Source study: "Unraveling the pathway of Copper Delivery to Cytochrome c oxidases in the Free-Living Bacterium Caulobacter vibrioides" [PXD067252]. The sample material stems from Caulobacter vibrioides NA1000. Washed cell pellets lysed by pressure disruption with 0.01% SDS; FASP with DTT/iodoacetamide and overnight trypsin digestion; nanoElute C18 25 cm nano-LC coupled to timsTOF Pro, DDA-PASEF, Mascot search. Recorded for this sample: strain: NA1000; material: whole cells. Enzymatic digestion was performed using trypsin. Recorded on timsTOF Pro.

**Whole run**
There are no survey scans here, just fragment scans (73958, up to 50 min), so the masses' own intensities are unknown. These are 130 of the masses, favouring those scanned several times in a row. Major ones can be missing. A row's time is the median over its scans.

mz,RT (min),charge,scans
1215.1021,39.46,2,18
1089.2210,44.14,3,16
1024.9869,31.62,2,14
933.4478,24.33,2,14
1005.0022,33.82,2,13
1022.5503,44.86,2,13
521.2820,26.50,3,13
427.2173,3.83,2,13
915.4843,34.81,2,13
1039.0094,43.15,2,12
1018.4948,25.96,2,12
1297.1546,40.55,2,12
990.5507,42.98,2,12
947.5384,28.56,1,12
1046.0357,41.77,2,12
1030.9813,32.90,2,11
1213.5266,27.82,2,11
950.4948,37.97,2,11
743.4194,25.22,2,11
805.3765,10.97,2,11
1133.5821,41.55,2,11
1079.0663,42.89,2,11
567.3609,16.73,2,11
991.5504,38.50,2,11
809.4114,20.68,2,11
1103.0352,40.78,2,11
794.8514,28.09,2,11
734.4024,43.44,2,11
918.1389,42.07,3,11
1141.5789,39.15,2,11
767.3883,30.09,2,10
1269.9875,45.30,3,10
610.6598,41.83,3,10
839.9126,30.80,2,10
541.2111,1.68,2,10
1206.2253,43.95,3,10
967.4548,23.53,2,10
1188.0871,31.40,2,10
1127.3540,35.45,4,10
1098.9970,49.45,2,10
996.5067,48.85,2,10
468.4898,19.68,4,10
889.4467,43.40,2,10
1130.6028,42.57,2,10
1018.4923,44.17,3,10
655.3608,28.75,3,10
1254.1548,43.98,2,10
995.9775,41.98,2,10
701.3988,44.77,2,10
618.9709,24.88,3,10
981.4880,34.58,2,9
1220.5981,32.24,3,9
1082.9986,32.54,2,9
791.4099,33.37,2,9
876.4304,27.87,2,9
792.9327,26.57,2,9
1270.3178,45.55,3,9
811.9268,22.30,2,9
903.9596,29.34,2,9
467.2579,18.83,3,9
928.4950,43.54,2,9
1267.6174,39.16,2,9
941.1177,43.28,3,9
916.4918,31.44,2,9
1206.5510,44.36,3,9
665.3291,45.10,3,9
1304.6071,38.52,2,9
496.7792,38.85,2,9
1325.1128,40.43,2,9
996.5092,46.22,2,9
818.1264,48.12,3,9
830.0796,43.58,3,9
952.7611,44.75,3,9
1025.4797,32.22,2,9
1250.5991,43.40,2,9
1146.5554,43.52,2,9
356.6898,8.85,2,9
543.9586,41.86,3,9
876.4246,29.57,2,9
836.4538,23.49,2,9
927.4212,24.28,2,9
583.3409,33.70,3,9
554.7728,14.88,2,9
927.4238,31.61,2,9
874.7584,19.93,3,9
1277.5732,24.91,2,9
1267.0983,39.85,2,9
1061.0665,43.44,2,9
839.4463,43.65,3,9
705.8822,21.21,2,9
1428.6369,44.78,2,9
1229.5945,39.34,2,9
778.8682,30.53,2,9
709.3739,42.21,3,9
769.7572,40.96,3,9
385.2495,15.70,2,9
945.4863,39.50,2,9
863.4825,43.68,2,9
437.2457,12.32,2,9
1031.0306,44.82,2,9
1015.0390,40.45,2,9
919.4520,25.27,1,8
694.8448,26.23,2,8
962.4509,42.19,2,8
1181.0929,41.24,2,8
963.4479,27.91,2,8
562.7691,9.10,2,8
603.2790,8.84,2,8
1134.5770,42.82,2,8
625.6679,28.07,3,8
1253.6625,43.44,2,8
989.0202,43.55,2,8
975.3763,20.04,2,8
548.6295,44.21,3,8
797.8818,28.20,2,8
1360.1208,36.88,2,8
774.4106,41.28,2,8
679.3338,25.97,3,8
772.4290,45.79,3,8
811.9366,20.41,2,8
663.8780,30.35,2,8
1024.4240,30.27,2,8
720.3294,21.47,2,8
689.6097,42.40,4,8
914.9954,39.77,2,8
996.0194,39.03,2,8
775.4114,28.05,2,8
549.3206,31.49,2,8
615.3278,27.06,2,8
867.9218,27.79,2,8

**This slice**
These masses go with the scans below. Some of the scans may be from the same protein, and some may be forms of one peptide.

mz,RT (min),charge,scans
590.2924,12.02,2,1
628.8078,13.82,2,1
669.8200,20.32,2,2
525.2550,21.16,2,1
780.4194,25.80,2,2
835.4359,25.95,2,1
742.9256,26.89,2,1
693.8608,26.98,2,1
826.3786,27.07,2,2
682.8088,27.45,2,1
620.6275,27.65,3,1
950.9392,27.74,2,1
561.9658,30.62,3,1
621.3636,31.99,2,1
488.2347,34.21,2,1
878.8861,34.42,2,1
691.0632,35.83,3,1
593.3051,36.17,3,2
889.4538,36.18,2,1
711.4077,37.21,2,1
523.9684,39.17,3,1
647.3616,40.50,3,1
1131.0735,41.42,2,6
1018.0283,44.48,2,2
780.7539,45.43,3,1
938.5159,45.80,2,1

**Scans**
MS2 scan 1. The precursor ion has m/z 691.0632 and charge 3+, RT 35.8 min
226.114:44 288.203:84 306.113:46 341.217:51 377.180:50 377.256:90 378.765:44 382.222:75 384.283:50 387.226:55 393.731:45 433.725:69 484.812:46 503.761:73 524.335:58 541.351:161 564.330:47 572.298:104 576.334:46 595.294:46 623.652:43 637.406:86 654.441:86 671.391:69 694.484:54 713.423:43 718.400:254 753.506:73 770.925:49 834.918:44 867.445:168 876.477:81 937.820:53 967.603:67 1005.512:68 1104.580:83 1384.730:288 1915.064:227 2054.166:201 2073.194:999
Best hit: RPGAPPAATGEVVDVLPLRR
Match confidence: very high
Fragment ions: 377.256 = y6++; 382.222 = b4; 524.335 = y4-NH3; 541.351 = y4; 576.334 = b6; 637.406 = y5-NH3; 654.441 = y5; 718.400 = b8; 753.506 = y6; 876.477 = b10; 967.603 = y8; 1005.512 = b11; 1104.580 = b12; 1915.064 = y19

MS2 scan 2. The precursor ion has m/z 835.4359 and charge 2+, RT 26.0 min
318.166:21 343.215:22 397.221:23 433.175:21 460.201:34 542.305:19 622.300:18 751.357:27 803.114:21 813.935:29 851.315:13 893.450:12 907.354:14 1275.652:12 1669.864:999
Best hit: MEATVLTRPEGAAPAR
Match confidence: low
Fragment ions: 343.215 = y3; 397.221 = y4-NH3; 433.175 = b4; 542.305 = y6; 1669.864 = p

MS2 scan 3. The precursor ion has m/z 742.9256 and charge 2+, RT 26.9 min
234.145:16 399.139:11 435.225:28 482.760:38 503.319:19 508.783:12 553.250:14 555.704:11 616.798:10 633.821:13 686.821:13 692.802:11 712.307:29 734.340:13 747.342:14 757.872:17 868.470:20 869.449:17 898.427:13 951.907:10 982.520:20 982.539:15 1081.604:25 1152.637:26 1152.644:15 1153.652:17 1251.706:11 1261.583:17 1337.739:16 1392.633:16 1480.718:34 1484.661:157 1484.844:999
Best hit: AERPAGSVTLVAVSK
Match confidence: high
Fragment ions: 234.145 = y2; 435.225 = b9++; 482.760 = b10-H2O++; 503.319 = y5; 869.449 = b9; 982.539 = b10; 1081.604 = b11; 1152.637 = b12; 1251.706 = b13; 1484.844 = p

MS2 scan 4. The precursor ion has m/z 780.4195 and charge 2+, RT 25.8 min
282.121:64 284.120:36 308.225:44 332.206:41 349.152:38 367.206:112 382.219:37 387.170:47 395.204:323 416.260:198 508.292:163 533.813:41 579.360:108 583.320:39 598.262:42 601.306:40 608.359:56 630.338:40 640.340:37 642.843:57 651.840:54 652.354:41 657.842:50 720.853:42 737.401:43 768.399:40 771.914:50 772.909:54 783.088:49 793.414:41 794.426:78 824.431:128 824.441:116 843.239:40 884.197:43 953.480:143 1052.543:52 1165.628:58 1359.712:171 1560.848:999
Best hit: unknown

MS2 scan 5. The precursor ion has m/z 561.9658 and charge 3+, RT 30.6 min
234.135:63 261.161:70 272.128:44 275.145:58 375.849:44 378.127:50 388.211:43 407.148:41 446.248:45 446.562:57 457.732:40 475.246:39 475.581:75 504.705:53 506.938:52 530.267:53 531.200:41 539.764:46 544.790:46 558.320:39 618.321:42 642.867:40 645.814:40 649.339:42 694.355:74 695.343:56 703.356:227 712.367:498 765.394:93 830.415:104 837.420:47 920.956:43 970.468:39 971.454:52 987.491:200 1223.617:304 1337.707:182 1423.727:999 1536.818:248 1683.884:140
Best hit: FLSLVHPDDRETVR
Match confidence: high
Fragment ions: 261.161 = b2; 388.211 = y6++; 475.246 = y12+++; 712.367 = y12++; 970.468 = y8-NH3; 987.491 = y8; 1223.617 = y10; 1423.727 = y12; 1536.818 = y13; 1683.884 = p

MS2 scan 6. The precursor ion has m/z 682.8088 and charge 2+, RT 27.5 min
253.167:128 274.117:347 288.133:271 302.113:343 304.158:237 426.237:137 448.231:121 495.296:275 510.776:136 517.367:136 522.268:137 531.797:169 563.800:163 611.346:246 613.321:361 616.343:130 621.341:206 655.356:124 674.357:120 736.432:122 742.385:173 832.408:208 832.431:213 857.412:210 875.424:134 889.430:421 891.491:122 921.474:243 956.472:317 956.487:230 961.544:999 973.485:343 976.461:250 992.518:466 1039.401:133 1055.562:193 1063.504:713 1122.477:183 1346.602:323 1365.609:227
Best hit: DWSSGDTQALER
Match confidence: very high
Fragment ions: 274.117 = a2; 302.113 = b2; 304.158 = y2; 616.343 = y5; 832.408 = y7; 889.430 = y8; 976.461 = y9; 1063.504 = y10

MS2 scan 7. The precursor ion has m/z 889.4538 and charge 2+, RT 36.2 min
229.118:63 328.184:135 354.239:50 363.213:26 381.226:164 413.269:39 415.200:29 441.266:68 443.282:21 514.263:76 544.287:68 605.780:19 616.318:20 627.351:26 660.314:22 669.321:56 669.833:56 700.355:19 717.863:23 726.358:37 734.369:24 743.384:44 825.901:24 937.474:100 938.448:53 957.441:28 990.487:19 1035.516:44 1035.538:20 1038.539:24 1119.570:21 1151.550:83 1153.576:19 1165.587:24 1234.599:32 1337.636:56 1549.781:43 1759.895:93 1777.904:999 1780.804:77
Best hit: DIVIWDVGHQAYPHK
Match confidence: very high
Fragment ions: 229.118 = b2; 328.184 = b3; 363.213 = y3-H2O; 381.226 = y3; 441.266 = b4; 514.263 = int(VIWD); 544.287 = y4; 627.351 = b5; 660.314 = y11-H2O++; 669.321 = y11++; 726.358 = y6-NH3; 743.384 = y6; 937.474 = y8; 1035.516 = b9; 1151.550 = y10; 1234.599 = b11; 1337.636 = y11; 1549.781 = y13; 1777.904 = p

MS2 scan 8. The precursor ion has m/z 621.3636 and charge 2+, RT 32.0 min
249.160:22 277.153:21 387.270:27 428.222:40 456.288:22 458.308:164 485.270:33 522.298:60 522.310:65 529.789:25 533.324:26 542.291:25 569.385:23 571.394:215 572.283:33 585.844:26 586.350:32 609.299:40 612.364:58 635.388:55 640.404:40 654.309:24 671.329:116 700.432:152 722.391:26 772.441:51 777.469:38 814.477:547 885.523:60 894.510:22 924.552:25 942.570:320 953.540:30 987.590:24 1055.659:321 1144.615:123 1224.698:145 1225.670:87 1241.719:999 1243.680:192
Best hit: ADLKNEIALVR
Match confidence: very high
Fragment ions: 387.270 = y3; 458.308 = y4; 485.270 = int(LKNE); 542.291 = b5; 571.394 = y5; 585.844 = y10++; 586.350 = y10++ M+1; 612.364 = p-H2O++; 654.309 = b6-NH3; 671.329 = b6; 700.432 = y6; 814.477 = y7; 924.552 = y8-H2O; 942.570 = y8; 1055.659 = y9; 1241.719 = p
Probably mixed in: VSGDLHLYIAR, charge 2, m/z 622.34; its peaks: 522.298 = y4; 609.299 = b6; 635.388 = y5; 772.441 = y6; 885.523 = y7; 1144.615 = y10

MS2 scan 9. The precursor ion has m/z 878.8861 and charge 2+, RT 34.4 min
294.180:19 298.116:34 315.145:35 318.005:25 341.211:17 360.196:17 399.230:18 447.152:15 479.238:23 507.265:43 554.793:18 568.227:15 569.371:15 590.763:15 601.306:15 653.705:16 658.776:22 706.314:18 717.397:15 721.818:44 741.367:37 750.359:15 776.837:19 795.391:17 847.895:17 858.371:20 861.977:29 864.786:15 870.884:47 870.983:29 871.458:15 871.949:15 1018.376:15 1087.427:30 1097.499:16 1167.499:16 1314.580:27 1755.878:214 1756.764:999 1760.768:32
Best hit: GAWQFC(cam)EHAYFQGR
Match confidence: high
Fragment ions: 315.145 = b3; 360.196 = y3; 507.265 = y4; 721.818 = y11++; 741.367 = y6; 1087.427 = b9; 1167.499 = y9; 1314.580 = y10; 1756.764 = p

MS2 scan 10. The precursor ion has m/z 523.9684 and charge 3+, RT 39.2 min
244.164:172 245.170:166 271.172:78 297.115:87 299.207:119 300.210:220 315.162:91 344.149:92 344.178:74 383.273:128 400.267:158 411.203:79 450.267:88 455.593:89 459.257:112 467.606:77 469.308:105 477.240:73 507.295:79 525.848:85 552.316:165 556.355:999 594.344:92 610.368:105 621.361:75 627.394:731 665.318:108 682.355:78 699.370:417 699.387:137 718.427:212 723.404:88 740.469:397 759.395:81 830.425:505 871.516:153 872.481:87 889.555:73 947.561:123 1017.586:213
Best hit: AVT(-h2o)QGIFMLAGVKPR
Match confidence: very low
Fragment ions: 400.267 = y3; 552.316 = b6; 556.355 = y5; 610.368 = y6-NH3; 627.394 = y6; 682.355 = b7-NH3; 699.387 = b7; 740.469 = y7; 830.425 = b8; 871.516 = y8

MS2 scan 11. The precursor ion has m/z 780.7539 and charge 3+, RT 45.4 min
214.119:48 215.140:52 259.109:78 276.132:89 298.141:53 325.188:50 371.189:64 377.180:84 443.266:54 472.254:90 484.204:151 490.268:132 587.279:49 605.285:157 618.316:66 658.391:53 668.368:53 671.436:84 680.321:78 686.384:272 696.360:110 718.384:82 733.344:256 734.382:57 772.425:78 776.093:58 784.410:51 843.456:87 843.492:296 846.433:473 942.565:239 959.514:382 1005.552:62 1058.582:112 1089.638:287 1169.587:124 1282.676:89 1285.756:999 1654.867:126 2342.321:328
Best hit: IFTGAPVPAEADLVIIQEEATR
Match confidence: high
Fragment ions: 298.141 = int(PAE); 325.188 = int(GAPV); 377.180 = int(FTGA); 472.254 = b5-H2O; 484.204 = int(PAEAD); 490.268 = b5; 587.279 = y5-H2O; 605.285 = y5; 658.391 = a7; 668.368 = b7-H2O; 686.384 = b7; 733.344 = y6; 846.433 = y7; 959.514 = y8; 1058.582 = y9; 1169.587 = b12; 1282.676 = b13; 1654.867 = y15
Probably mixed in: FQPVFVGDVAAVIAK, charge 2, m/z 780.94; its peaks: 276.132 = b2; 843.492 = y9; 942.565 = y10; 1089.638 = y11; 1285.756 = y13

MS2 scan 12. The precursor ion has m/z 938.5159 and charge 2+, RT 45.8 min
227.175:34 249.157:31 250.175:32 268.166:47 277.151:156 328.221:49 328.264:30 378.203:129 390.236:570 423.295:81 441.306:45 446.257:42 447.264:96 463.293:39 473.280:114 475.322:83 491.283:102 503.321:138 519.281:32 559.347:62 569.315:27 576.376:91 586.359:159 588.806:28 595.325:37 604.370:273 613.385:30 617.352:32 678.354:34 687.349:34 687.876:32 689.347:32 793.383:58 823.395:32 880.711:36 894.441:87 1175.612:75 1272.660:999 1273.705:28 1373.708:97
Best hit: LYLITPPALTDLADFGR
Match confidence: very high
Fragment ions: 227.175 = int(LI); 249.157 = a2; 277.151 = b2; 328.221 = int(LIT); 390.236 = b3; 491.283 = int(YLIT); 503.321 = b4; 576.376 = a5; 586.359 = b5-H2O; 604.370 = b5; 678.354 = y6; 687.349 = y13++; 793.383 = y7; 894.441 = y8; 1175.612 = y11; 1272.660 = y12; 1373.708 = y13

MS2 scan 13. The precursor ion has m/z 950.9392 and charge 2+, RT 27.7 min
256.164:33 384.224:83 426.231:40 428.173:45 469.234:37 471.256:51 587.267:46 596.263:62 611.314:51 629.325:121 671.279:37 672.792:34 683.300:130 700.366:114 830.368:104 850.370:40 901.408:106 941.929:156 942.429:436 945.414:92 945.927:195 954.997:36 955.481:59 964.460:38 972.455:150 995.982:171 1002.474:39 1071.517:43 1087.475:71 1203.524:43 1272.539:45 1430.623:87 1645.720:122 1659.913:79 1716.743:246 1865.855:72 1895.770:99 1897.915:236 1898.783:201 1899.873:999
Best hit: AIAQSSAANGEAFSEEYR
Match confidence: very high
Fragment ions: 256.164 = b3; 384.224 = b4; 471.256 = b5; 596.263 = y4; 611.314 = b7-H2O; 629.325 = b7; 683.300 = y5; 700.366 = b8; 830.368 = y6; 850.370 = y16-NH3++; 901.408 = y7; 941.929 = p-H2O++; 942.429 = p-NH3++; 1071.517 = b12; 1087.475 = y9; 1272.539 = y11; 1430.623 = y13; 1645.720 = y15; 1716.743 = y16

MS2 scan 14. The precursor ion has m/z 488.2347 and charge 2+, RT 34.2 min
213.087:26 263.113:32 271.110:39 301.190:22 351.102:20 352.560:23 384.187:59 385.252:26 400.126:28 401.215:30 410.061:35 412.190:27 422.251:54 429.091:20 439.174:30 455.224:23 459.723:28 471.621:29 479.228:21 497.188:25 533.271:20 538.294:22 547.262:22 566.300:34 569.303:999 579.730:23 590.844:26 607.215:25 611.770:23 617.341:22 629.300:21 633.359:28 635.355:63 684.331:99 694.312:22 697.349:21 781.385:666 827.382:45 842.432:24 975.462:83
Best hit: GHPDPAPER
Match confidence: very high
Fragment ions: 213.087 = int(PD); 384.187 = y3-NH3; 401.215 = y3; 455.224 = y4-NH3; 459.723 = y8++; 479.228 = p-H2O++; 569.303 = y5; 684.331 = y6; 781.385 = y7; 975.462 = p

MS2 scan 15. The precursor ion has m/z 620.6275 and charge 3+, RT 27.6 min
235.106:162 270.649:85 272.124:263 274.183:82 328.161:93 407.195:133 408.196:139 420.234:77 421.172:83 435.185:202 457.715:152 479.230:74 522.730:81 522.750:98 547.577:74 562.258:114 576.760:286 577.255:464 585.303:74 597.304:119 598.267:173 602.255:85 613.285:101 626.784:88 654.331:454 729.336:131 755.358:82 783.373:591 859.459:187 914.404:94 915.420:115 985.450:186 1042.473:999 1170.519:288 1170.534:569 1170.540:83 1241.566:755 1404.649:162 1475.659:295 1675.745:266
Best hit: ALAEAYAQGAMEGGHEVR
Match confidence: very high
Fragment ions: 235.106 = int(AY); 270.649 = y4++; 272.124 = int(AEA); 274.183 = y2; 328.161 = int(AQGA); 435.185 = int(AEAY); 457.715 = y8++; 576.760 = y11-H2O++; 577.255 = y11-NH3++; 597.304 = y5; 654.331 = y6; 729.336 = b15++; 783.373 = y7; 914.404 = y8; 985.450 = y9; 1042.473 = y10; 1170.534 = y11; 1241.566 = y12; 1404.649 = y13; 1475.659 = y14; 1675.745 = y16

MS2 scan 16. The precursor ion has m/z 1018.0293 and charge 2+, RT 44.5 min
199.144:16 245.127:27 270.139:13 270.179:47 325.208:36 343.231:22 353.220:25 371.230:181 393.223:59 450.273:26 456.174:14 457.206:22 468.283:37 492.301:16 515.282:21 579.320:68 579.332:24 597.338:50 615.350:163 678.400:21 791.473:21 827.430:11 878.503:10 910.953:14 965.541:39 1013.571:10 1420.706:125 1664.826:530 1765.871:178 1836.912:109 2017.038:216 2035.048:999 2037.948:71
Best hit: VVATPFPDQDSSLVSVFAR
Match confidence: very high
Fragment ions: 199.144 = b2; 245.127 = int(PF); 270.179 = b3; 343.231 = a4; 353.220 = b4-H2O; 371.230 = b4; 393.223 = y3; 450.273 = b5-H2O; 456.174 = int(PDQD); 457.206 = int(PFPD); 468.283 = b5; 492.301 = y4; 579.320 = y5; 597.338 = b6-H2O; 615.350 = b6; 678.400 = y6; 791.473 = y7; 827.430 = b8; 878.503 = y8; 965.541 = y9; 1420.706 = y13; 1664.826 = y15; 1765.871 = y16; 1836.912 = y17; 2035.048 = p

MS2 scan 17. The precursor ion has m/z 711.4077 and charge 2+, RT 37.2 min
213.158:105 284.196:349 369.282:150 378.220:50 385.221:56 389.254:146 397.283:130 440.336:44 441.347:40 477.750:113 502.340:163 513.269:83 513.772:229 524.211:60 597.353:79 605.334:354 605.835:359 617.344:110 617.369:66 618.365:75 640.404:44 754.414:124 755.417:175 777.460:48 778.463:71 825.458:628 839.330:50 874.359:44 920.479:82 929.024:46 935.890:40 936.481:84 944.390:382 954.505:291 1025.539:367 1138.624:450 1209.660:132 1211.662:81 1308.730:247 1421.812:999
Best hit: IVALAEAHDLLTR
Match confidence: very high
Fragment ions: 213.158 = b2; 284.196 = b3; 389.254 = y3; 397.283 = b4; 477.750 = y8++; 502.340 = y4; 513.269 = y9++; 597.353 = b6; 605.334 = y11++; 605.835 = y11++ M+1; 617.369 = y5; 754.414 = y6; 825.458 = y7; 920.479 = b9; 936.481 = y8-H2O; 954.505 = y8; 1025.539 = y9; 1138.624 = y10; 1209.660 = y11; 1308.730 = y12; 1421.812 = p

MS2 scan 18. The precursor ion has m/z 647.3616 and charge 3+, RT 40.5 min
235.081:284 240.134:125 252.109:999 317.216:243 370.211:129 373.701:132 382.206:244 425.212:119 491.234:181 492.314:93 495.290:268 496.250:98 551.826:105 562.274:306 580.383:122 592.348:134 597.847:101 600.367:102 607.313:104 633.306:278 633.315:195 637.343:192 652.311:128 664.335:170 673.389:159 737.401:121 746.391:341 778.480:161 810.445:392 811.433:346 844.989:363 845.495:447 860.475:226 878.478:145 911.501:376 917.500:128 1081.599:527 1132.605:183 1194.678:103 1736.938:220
Best hit: HNPAAAALLGLTHDQLLGK
Match confidence: very high
Fragment ions: 235.081 = b2-NH3; 240.134 = int(PAA); 252.109 = b2; 317.216 = y3; 373.701 = b8++; 382.206 = int(PAAAA); 491.234 = b5; 495.290 = int(PAAAAL); 562.274 = b6; 597.847 = y11++; 633.306 = b7; 673.389 = y6; 746.391 = b8; 810.445 = y7; 844.989 = y17++; 845.495 = y17++ M+1; 860.475 = b17-NH3++; 911.501 = y8; 1081.599 = y10; 1194.678 = y11; 1736.938 = b17

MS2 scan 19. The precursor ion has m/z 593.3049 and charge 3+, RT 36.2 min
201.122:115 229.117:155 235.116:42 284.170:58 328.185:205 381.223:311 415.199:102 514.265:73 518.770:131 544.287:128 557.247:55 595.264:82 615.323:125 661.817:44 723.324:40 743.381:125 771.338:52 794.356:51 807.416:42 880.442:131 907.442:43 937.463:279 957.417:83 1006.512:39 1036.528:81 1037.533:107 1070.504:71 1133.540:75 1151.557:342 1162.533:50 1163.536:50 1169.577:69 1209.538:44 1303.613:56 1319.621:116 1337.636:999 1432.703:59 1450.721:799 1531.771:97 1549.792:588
Same neutral mass as scan 7, at another charge and at about the same time. Shared peaks include scan 7's b3, y3, y4, y6, y8, y10, y11 and y13.
Best hit: DIVIWDVGHQAYPHK
Match confidence: very high
Fragment ions: 201.122 = a2; 229.117 = b2; 284.170 = y2; 328.185 = b3; 381.223 = y3; 415.199 = int(IWD); 514.265 = int(VIWD); 518.770 = y9++; 544.287 = y4; 615.323 = y5; 743.381 = y6; 880.442 = y7; 937.463 = y8; 1036.528 = y9; 1133.540 = y10-H2O; 1151.557 = y10; 1319.621 = y11-H2O; 1337.636 = y11; 1432.703 = y12-H2O; 1450.721 = y12; 1531.771 = y13-H2O; 1549.792 = y13

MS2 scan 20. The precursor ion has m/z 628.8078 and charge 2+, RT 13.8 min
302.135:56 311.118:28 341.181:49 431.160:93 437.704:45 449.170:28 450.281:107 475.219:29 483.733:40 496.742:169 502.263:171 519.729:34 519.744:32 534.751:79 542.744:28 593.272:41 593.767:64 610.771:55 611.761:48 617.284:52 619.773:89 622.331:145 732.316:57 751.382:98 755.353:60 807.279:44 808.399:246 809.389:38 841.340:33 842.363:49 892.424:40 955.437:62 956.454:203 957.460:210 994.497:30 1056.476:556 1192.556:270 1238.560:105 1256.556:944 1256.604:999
Best hit: VAEPKDDPTER
Match confidence: high
Fragment ions: 502.263 = y4; 534.751 = y9-H2O++; 617.284 = y5; 622.331 = b6-H2O; 732.316 = y6; 755.353 = b7; 957.460 = y8; 1256.604 = p
Probably mixed in: AETM(ox)GEGDFRK, charge 2, m/z 628.78; its peaks: 302.135 = b3; 449.170 = b4; 450.281 = y3; 807.279 = b8; 1056.476 = y9

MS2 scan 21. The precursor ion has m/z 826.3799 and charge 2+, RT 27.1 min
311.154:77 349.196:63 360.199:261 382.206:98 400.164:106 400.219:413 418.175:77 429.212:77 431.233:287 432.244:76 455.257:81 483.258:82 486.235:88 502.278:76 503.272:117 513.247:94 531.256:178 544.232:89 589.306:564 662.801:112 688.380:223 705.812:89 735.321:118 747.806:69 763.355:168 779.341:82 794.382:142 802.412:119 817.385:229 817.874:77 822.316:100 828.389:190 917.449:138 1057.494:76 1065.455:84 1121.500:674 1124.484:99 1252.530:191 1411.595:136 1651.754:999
Best hit: GALSAMGM(ox)DNVSAAGAGR
Match confidence: very high
Fragment ions: 360.199 = y4; 382.206 = b5-H2O; 400.219 = b5; 431.233 = y5; 502.278 = y6; 513.247 = b6-H2O; 531.256 = b6; 589.306 = y7; 688.380 = y8; 705.812 = y15++; 735.321 = b8; 794.382 = p-CH4SO++; 802.412 = y9; 817.385 = p-H2O++; 817.874 = p-NH3++; 917.449 = y10; 1121.500 = y12; 1252.530 = y13; 1651.754 = p

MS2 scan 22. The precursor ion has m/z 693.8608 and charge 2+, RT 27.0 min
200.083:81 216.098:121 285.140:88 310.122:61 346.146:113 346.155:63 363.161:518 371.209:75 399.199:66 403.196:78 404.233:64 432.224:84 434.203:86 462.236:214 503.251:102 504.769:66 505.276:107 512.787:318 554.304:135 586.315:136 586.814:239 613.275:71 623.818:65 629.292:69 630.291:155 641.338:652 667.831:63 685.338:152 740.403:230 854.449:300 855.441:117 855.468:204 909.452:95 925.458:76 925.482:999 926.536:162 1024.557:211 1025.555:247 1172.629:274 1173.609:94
Best hit: SQFVANVSHEIR
Match confidence: very high
Fragment ions: 216.098 = b2; 432.224 = int(FVAN); 462.236 = b4; 512.787 = y9++; 554.304 = y4; 586.315 = y10++; 630.291 = b6-NH3; 641.338 = y5; 740.403 = y6; 854.449 = y7; 925.482 = y8; 1024.557 = y9; 1025.555 = y9 M+1

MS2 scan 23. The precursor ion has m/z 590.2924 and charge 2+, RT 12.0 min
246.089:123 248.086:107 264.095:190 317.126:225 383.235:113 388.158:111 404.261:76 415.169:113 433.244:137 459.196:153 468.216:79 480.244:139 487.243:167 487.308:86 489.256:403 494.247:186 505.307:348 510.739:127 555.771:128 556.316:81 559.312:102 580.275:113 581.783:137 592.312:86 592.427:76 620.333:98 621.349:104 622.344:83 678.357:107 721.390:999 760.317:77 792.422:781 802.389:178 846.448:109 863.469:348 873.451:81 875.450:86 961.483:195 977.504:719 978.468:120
Best hit: AMNAATDTTKR
Match confidence: very high
Fragment ions: 246.089 = int(MN); 317.126 = b3; 388.158 = b4; 404.261 = y3; 459.196 = b5; 480.244 = y9-H2O++; 487.308 = y4-H2O; 489.256 = y9++; 505.307 = y4; 581.783 = p-NH3++; 620.333 = y5; 721.390 = y6; 792.422 = y7; 846.448 = y8-NH3; 863.469 = y8; 977.504 = y9

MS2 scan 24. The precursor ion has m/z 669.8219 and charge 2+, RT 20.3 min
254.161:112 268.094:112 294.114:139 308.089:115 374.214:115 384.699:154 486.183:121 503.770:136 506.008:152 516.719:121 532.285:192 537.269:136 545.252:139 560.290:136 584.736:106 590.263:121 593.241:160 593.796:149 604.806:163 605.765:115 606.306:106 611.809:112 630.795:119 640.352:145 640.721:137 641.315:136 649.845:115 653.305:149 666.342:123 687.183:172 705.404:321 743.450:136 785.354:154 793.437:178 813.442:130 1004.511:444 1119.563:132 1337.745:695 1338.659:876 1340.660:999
Best hit: GYNPDSPPHLNK
Match confidence: high
Fragment ions: 641.315 = y11++; 705.404 = y6; 1004.511 = y9

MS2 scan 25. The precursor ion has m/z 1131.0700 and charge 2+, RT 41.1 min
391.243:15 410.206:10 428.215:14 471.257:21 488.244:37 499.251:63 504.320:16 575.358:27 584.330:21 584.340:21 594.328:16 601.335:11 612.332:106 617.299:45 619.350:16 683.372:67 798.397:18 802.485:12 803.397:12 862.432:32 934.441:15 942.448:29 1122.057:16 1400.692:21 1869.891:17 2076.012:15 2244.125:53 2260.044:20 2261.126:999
Best hit: unidentified
Seems to contain ions of: ALGGEAIANGSSVTDDAGVALMIK, charge 2, m/z 1130.58; its peaks: 428.215 = b5; 499.251 = b6; 504.320 = y4; 575.358 = y5; 612.332 = b7; 683.372 = b8; 802.485 = y8

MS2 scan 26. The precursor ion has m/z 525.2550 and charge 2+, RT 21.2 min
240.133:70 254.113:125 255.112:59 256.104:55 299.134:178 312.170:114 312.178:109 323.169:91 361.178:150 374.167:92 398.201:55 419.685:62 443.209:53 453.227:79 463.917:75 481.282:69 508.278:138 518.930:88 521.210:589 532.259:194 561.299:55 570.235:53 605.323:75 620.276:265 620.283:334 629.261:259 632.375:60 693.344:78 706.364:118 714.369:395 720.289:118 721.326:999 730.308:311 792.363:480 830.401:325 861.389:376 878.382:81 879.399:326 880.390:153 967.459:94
Best hit: GLSATVC(cam)DAR
Match confidence: very high
Fragment ions: 240.133 = b3-H2O; 361.178 = y3; 521.210 = y4; 620.283 = y5; 721.326 = y6; 792.363 = y7; 861.389 = y8-H2O; 879.399 = y8

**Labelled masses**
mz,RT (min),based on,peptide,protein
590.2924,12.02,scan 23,AMNAATDTTKR,dxs
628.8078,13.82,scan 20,VAEPKDDPTER,"Phosphohydrolase, MutT/nudix family protein (A0A0H3CE93)"
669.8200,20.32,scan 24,GYNPDSPPHLNK,Glucosamine-6-phosphate deaminase (A0A0H3C515)
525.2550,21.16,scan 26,GLSATVC(cam)DAR,dxs
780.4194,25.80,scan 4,unlabelled,-
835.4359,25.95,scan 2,MEATVLTRPEGAAPAR (uncertain),"Glucosamine-6-phosphate deaminase (A0A0H3C515), if the peptide is right"
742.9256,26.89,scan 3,AERPAGSVTLVAVSK,Pyridoxal phosphate homeostasis protein (A0A0H3CCP0)
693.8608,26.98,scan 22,SQFVANVSHEIR,histidine kinase (A0A0H3CC97)
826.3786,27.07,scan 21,GALSAMGM(ox)DNVSAAGAGR,dxs
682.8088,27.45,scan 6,DWSSGDTQALER,histidine kinase (A0A0H3CC97)
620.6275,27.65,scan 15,ALAEAYAQGAMEGGHEVR,NAD(P)H-quinone reductase (A0A0H3C375)
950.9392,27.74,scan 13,AIAQSSAANGEAFSEEYR,histidine kinase (A0A0H3C6I8)
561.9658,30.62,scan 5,FLSLVHPDDRETVR,histidine kinase (A0A0H3C6I8)
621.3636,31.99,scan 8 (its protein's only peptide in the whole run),ADLKNEIALVR,DUF1640 domain-containing protein (A0A0H3CA28) (rests on one peptide)
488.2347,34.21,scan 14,GHPDPAPER,NAD(P)H-quinone reductase (A0A0H3C375)
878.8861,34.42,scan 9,GAWQFC(cam)EHAYFQGR,Beta/gamma crystallin family protein (A0A0H3C5H4)
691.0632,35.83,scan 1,RPGAPPAATGEVVDVLPLRR,Molybdopterin molybdenumtransferase (A0A0H3CCZ0)
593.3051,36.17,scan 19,DIVIWDVGHQAYPHK,dxs
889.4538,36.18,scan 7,DIVIWDVGHQAYPHK,dxs
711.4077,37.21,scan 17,IVALAEAHDLLTR,histidine kinase (A0A0H3C6I8)
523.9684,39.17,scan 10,AVT(-h2o)QGIFMLAGVKPR (only a guess),"NAD(P)H-quinone reductase (A0A0H3C375), if the peptide is right"
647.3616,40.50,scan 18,HNPAAAALLGLTHDQLLGK,histidine kinase (A0A0H3CC97)
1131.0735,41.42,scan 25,unlabelled,-
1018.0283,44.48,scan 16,VVATPFPDQDSSLVSVFAR,Molybdopterin molybdenumtransferase (A0A0H3CCZ0)
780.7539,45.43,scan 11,IFTGAPVPAEADLVIIQEEATR,Molybdopterin molybdenumtransferase (A0A0H3CCZ0)
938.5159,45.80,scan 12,LYLITPPALTDLADFGR,thiE

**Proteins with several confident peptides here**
- Scans 1, 11 and 16: 3 peptides of Molybdopterin molybdenumtransferase (CCNA_03315, A0A0H3CCZ0). These scans cover residues 101-122, 362-380 and 388-407 of its 408 residues.
- Scans 5, 13 and 17: 3 peptides of histidine kinase (CCNA_00879, A0A0H3C6I8). These scans cover residues 241-258, 354-367 and 605-617 of its 754 residues.
- Scans 6, 18 and 22: 3 peptides of histidine kinase (CCNA_03066, A0A0H3CC97). These scans cover residues 137-148, 206-224 and 325-336 of its 696 residues.
- Scans 7, 19, 21, 23 and 26: 4 peptides of 1-deoxy-D-xylulose-5-phosphate synthase (dxs, B8GXC4). These scans cover residues 69-83, 160-170, 529-538 and 621-638 of its 640 residues.
- Scans 14 and 15: 2 peptides of NAD(P)H-quinone reductase (CCNA_00279, A0A0H3C375). These scans cover residues 13-21 and 25-42 of its 196 residues. Scan 10 may belong here too.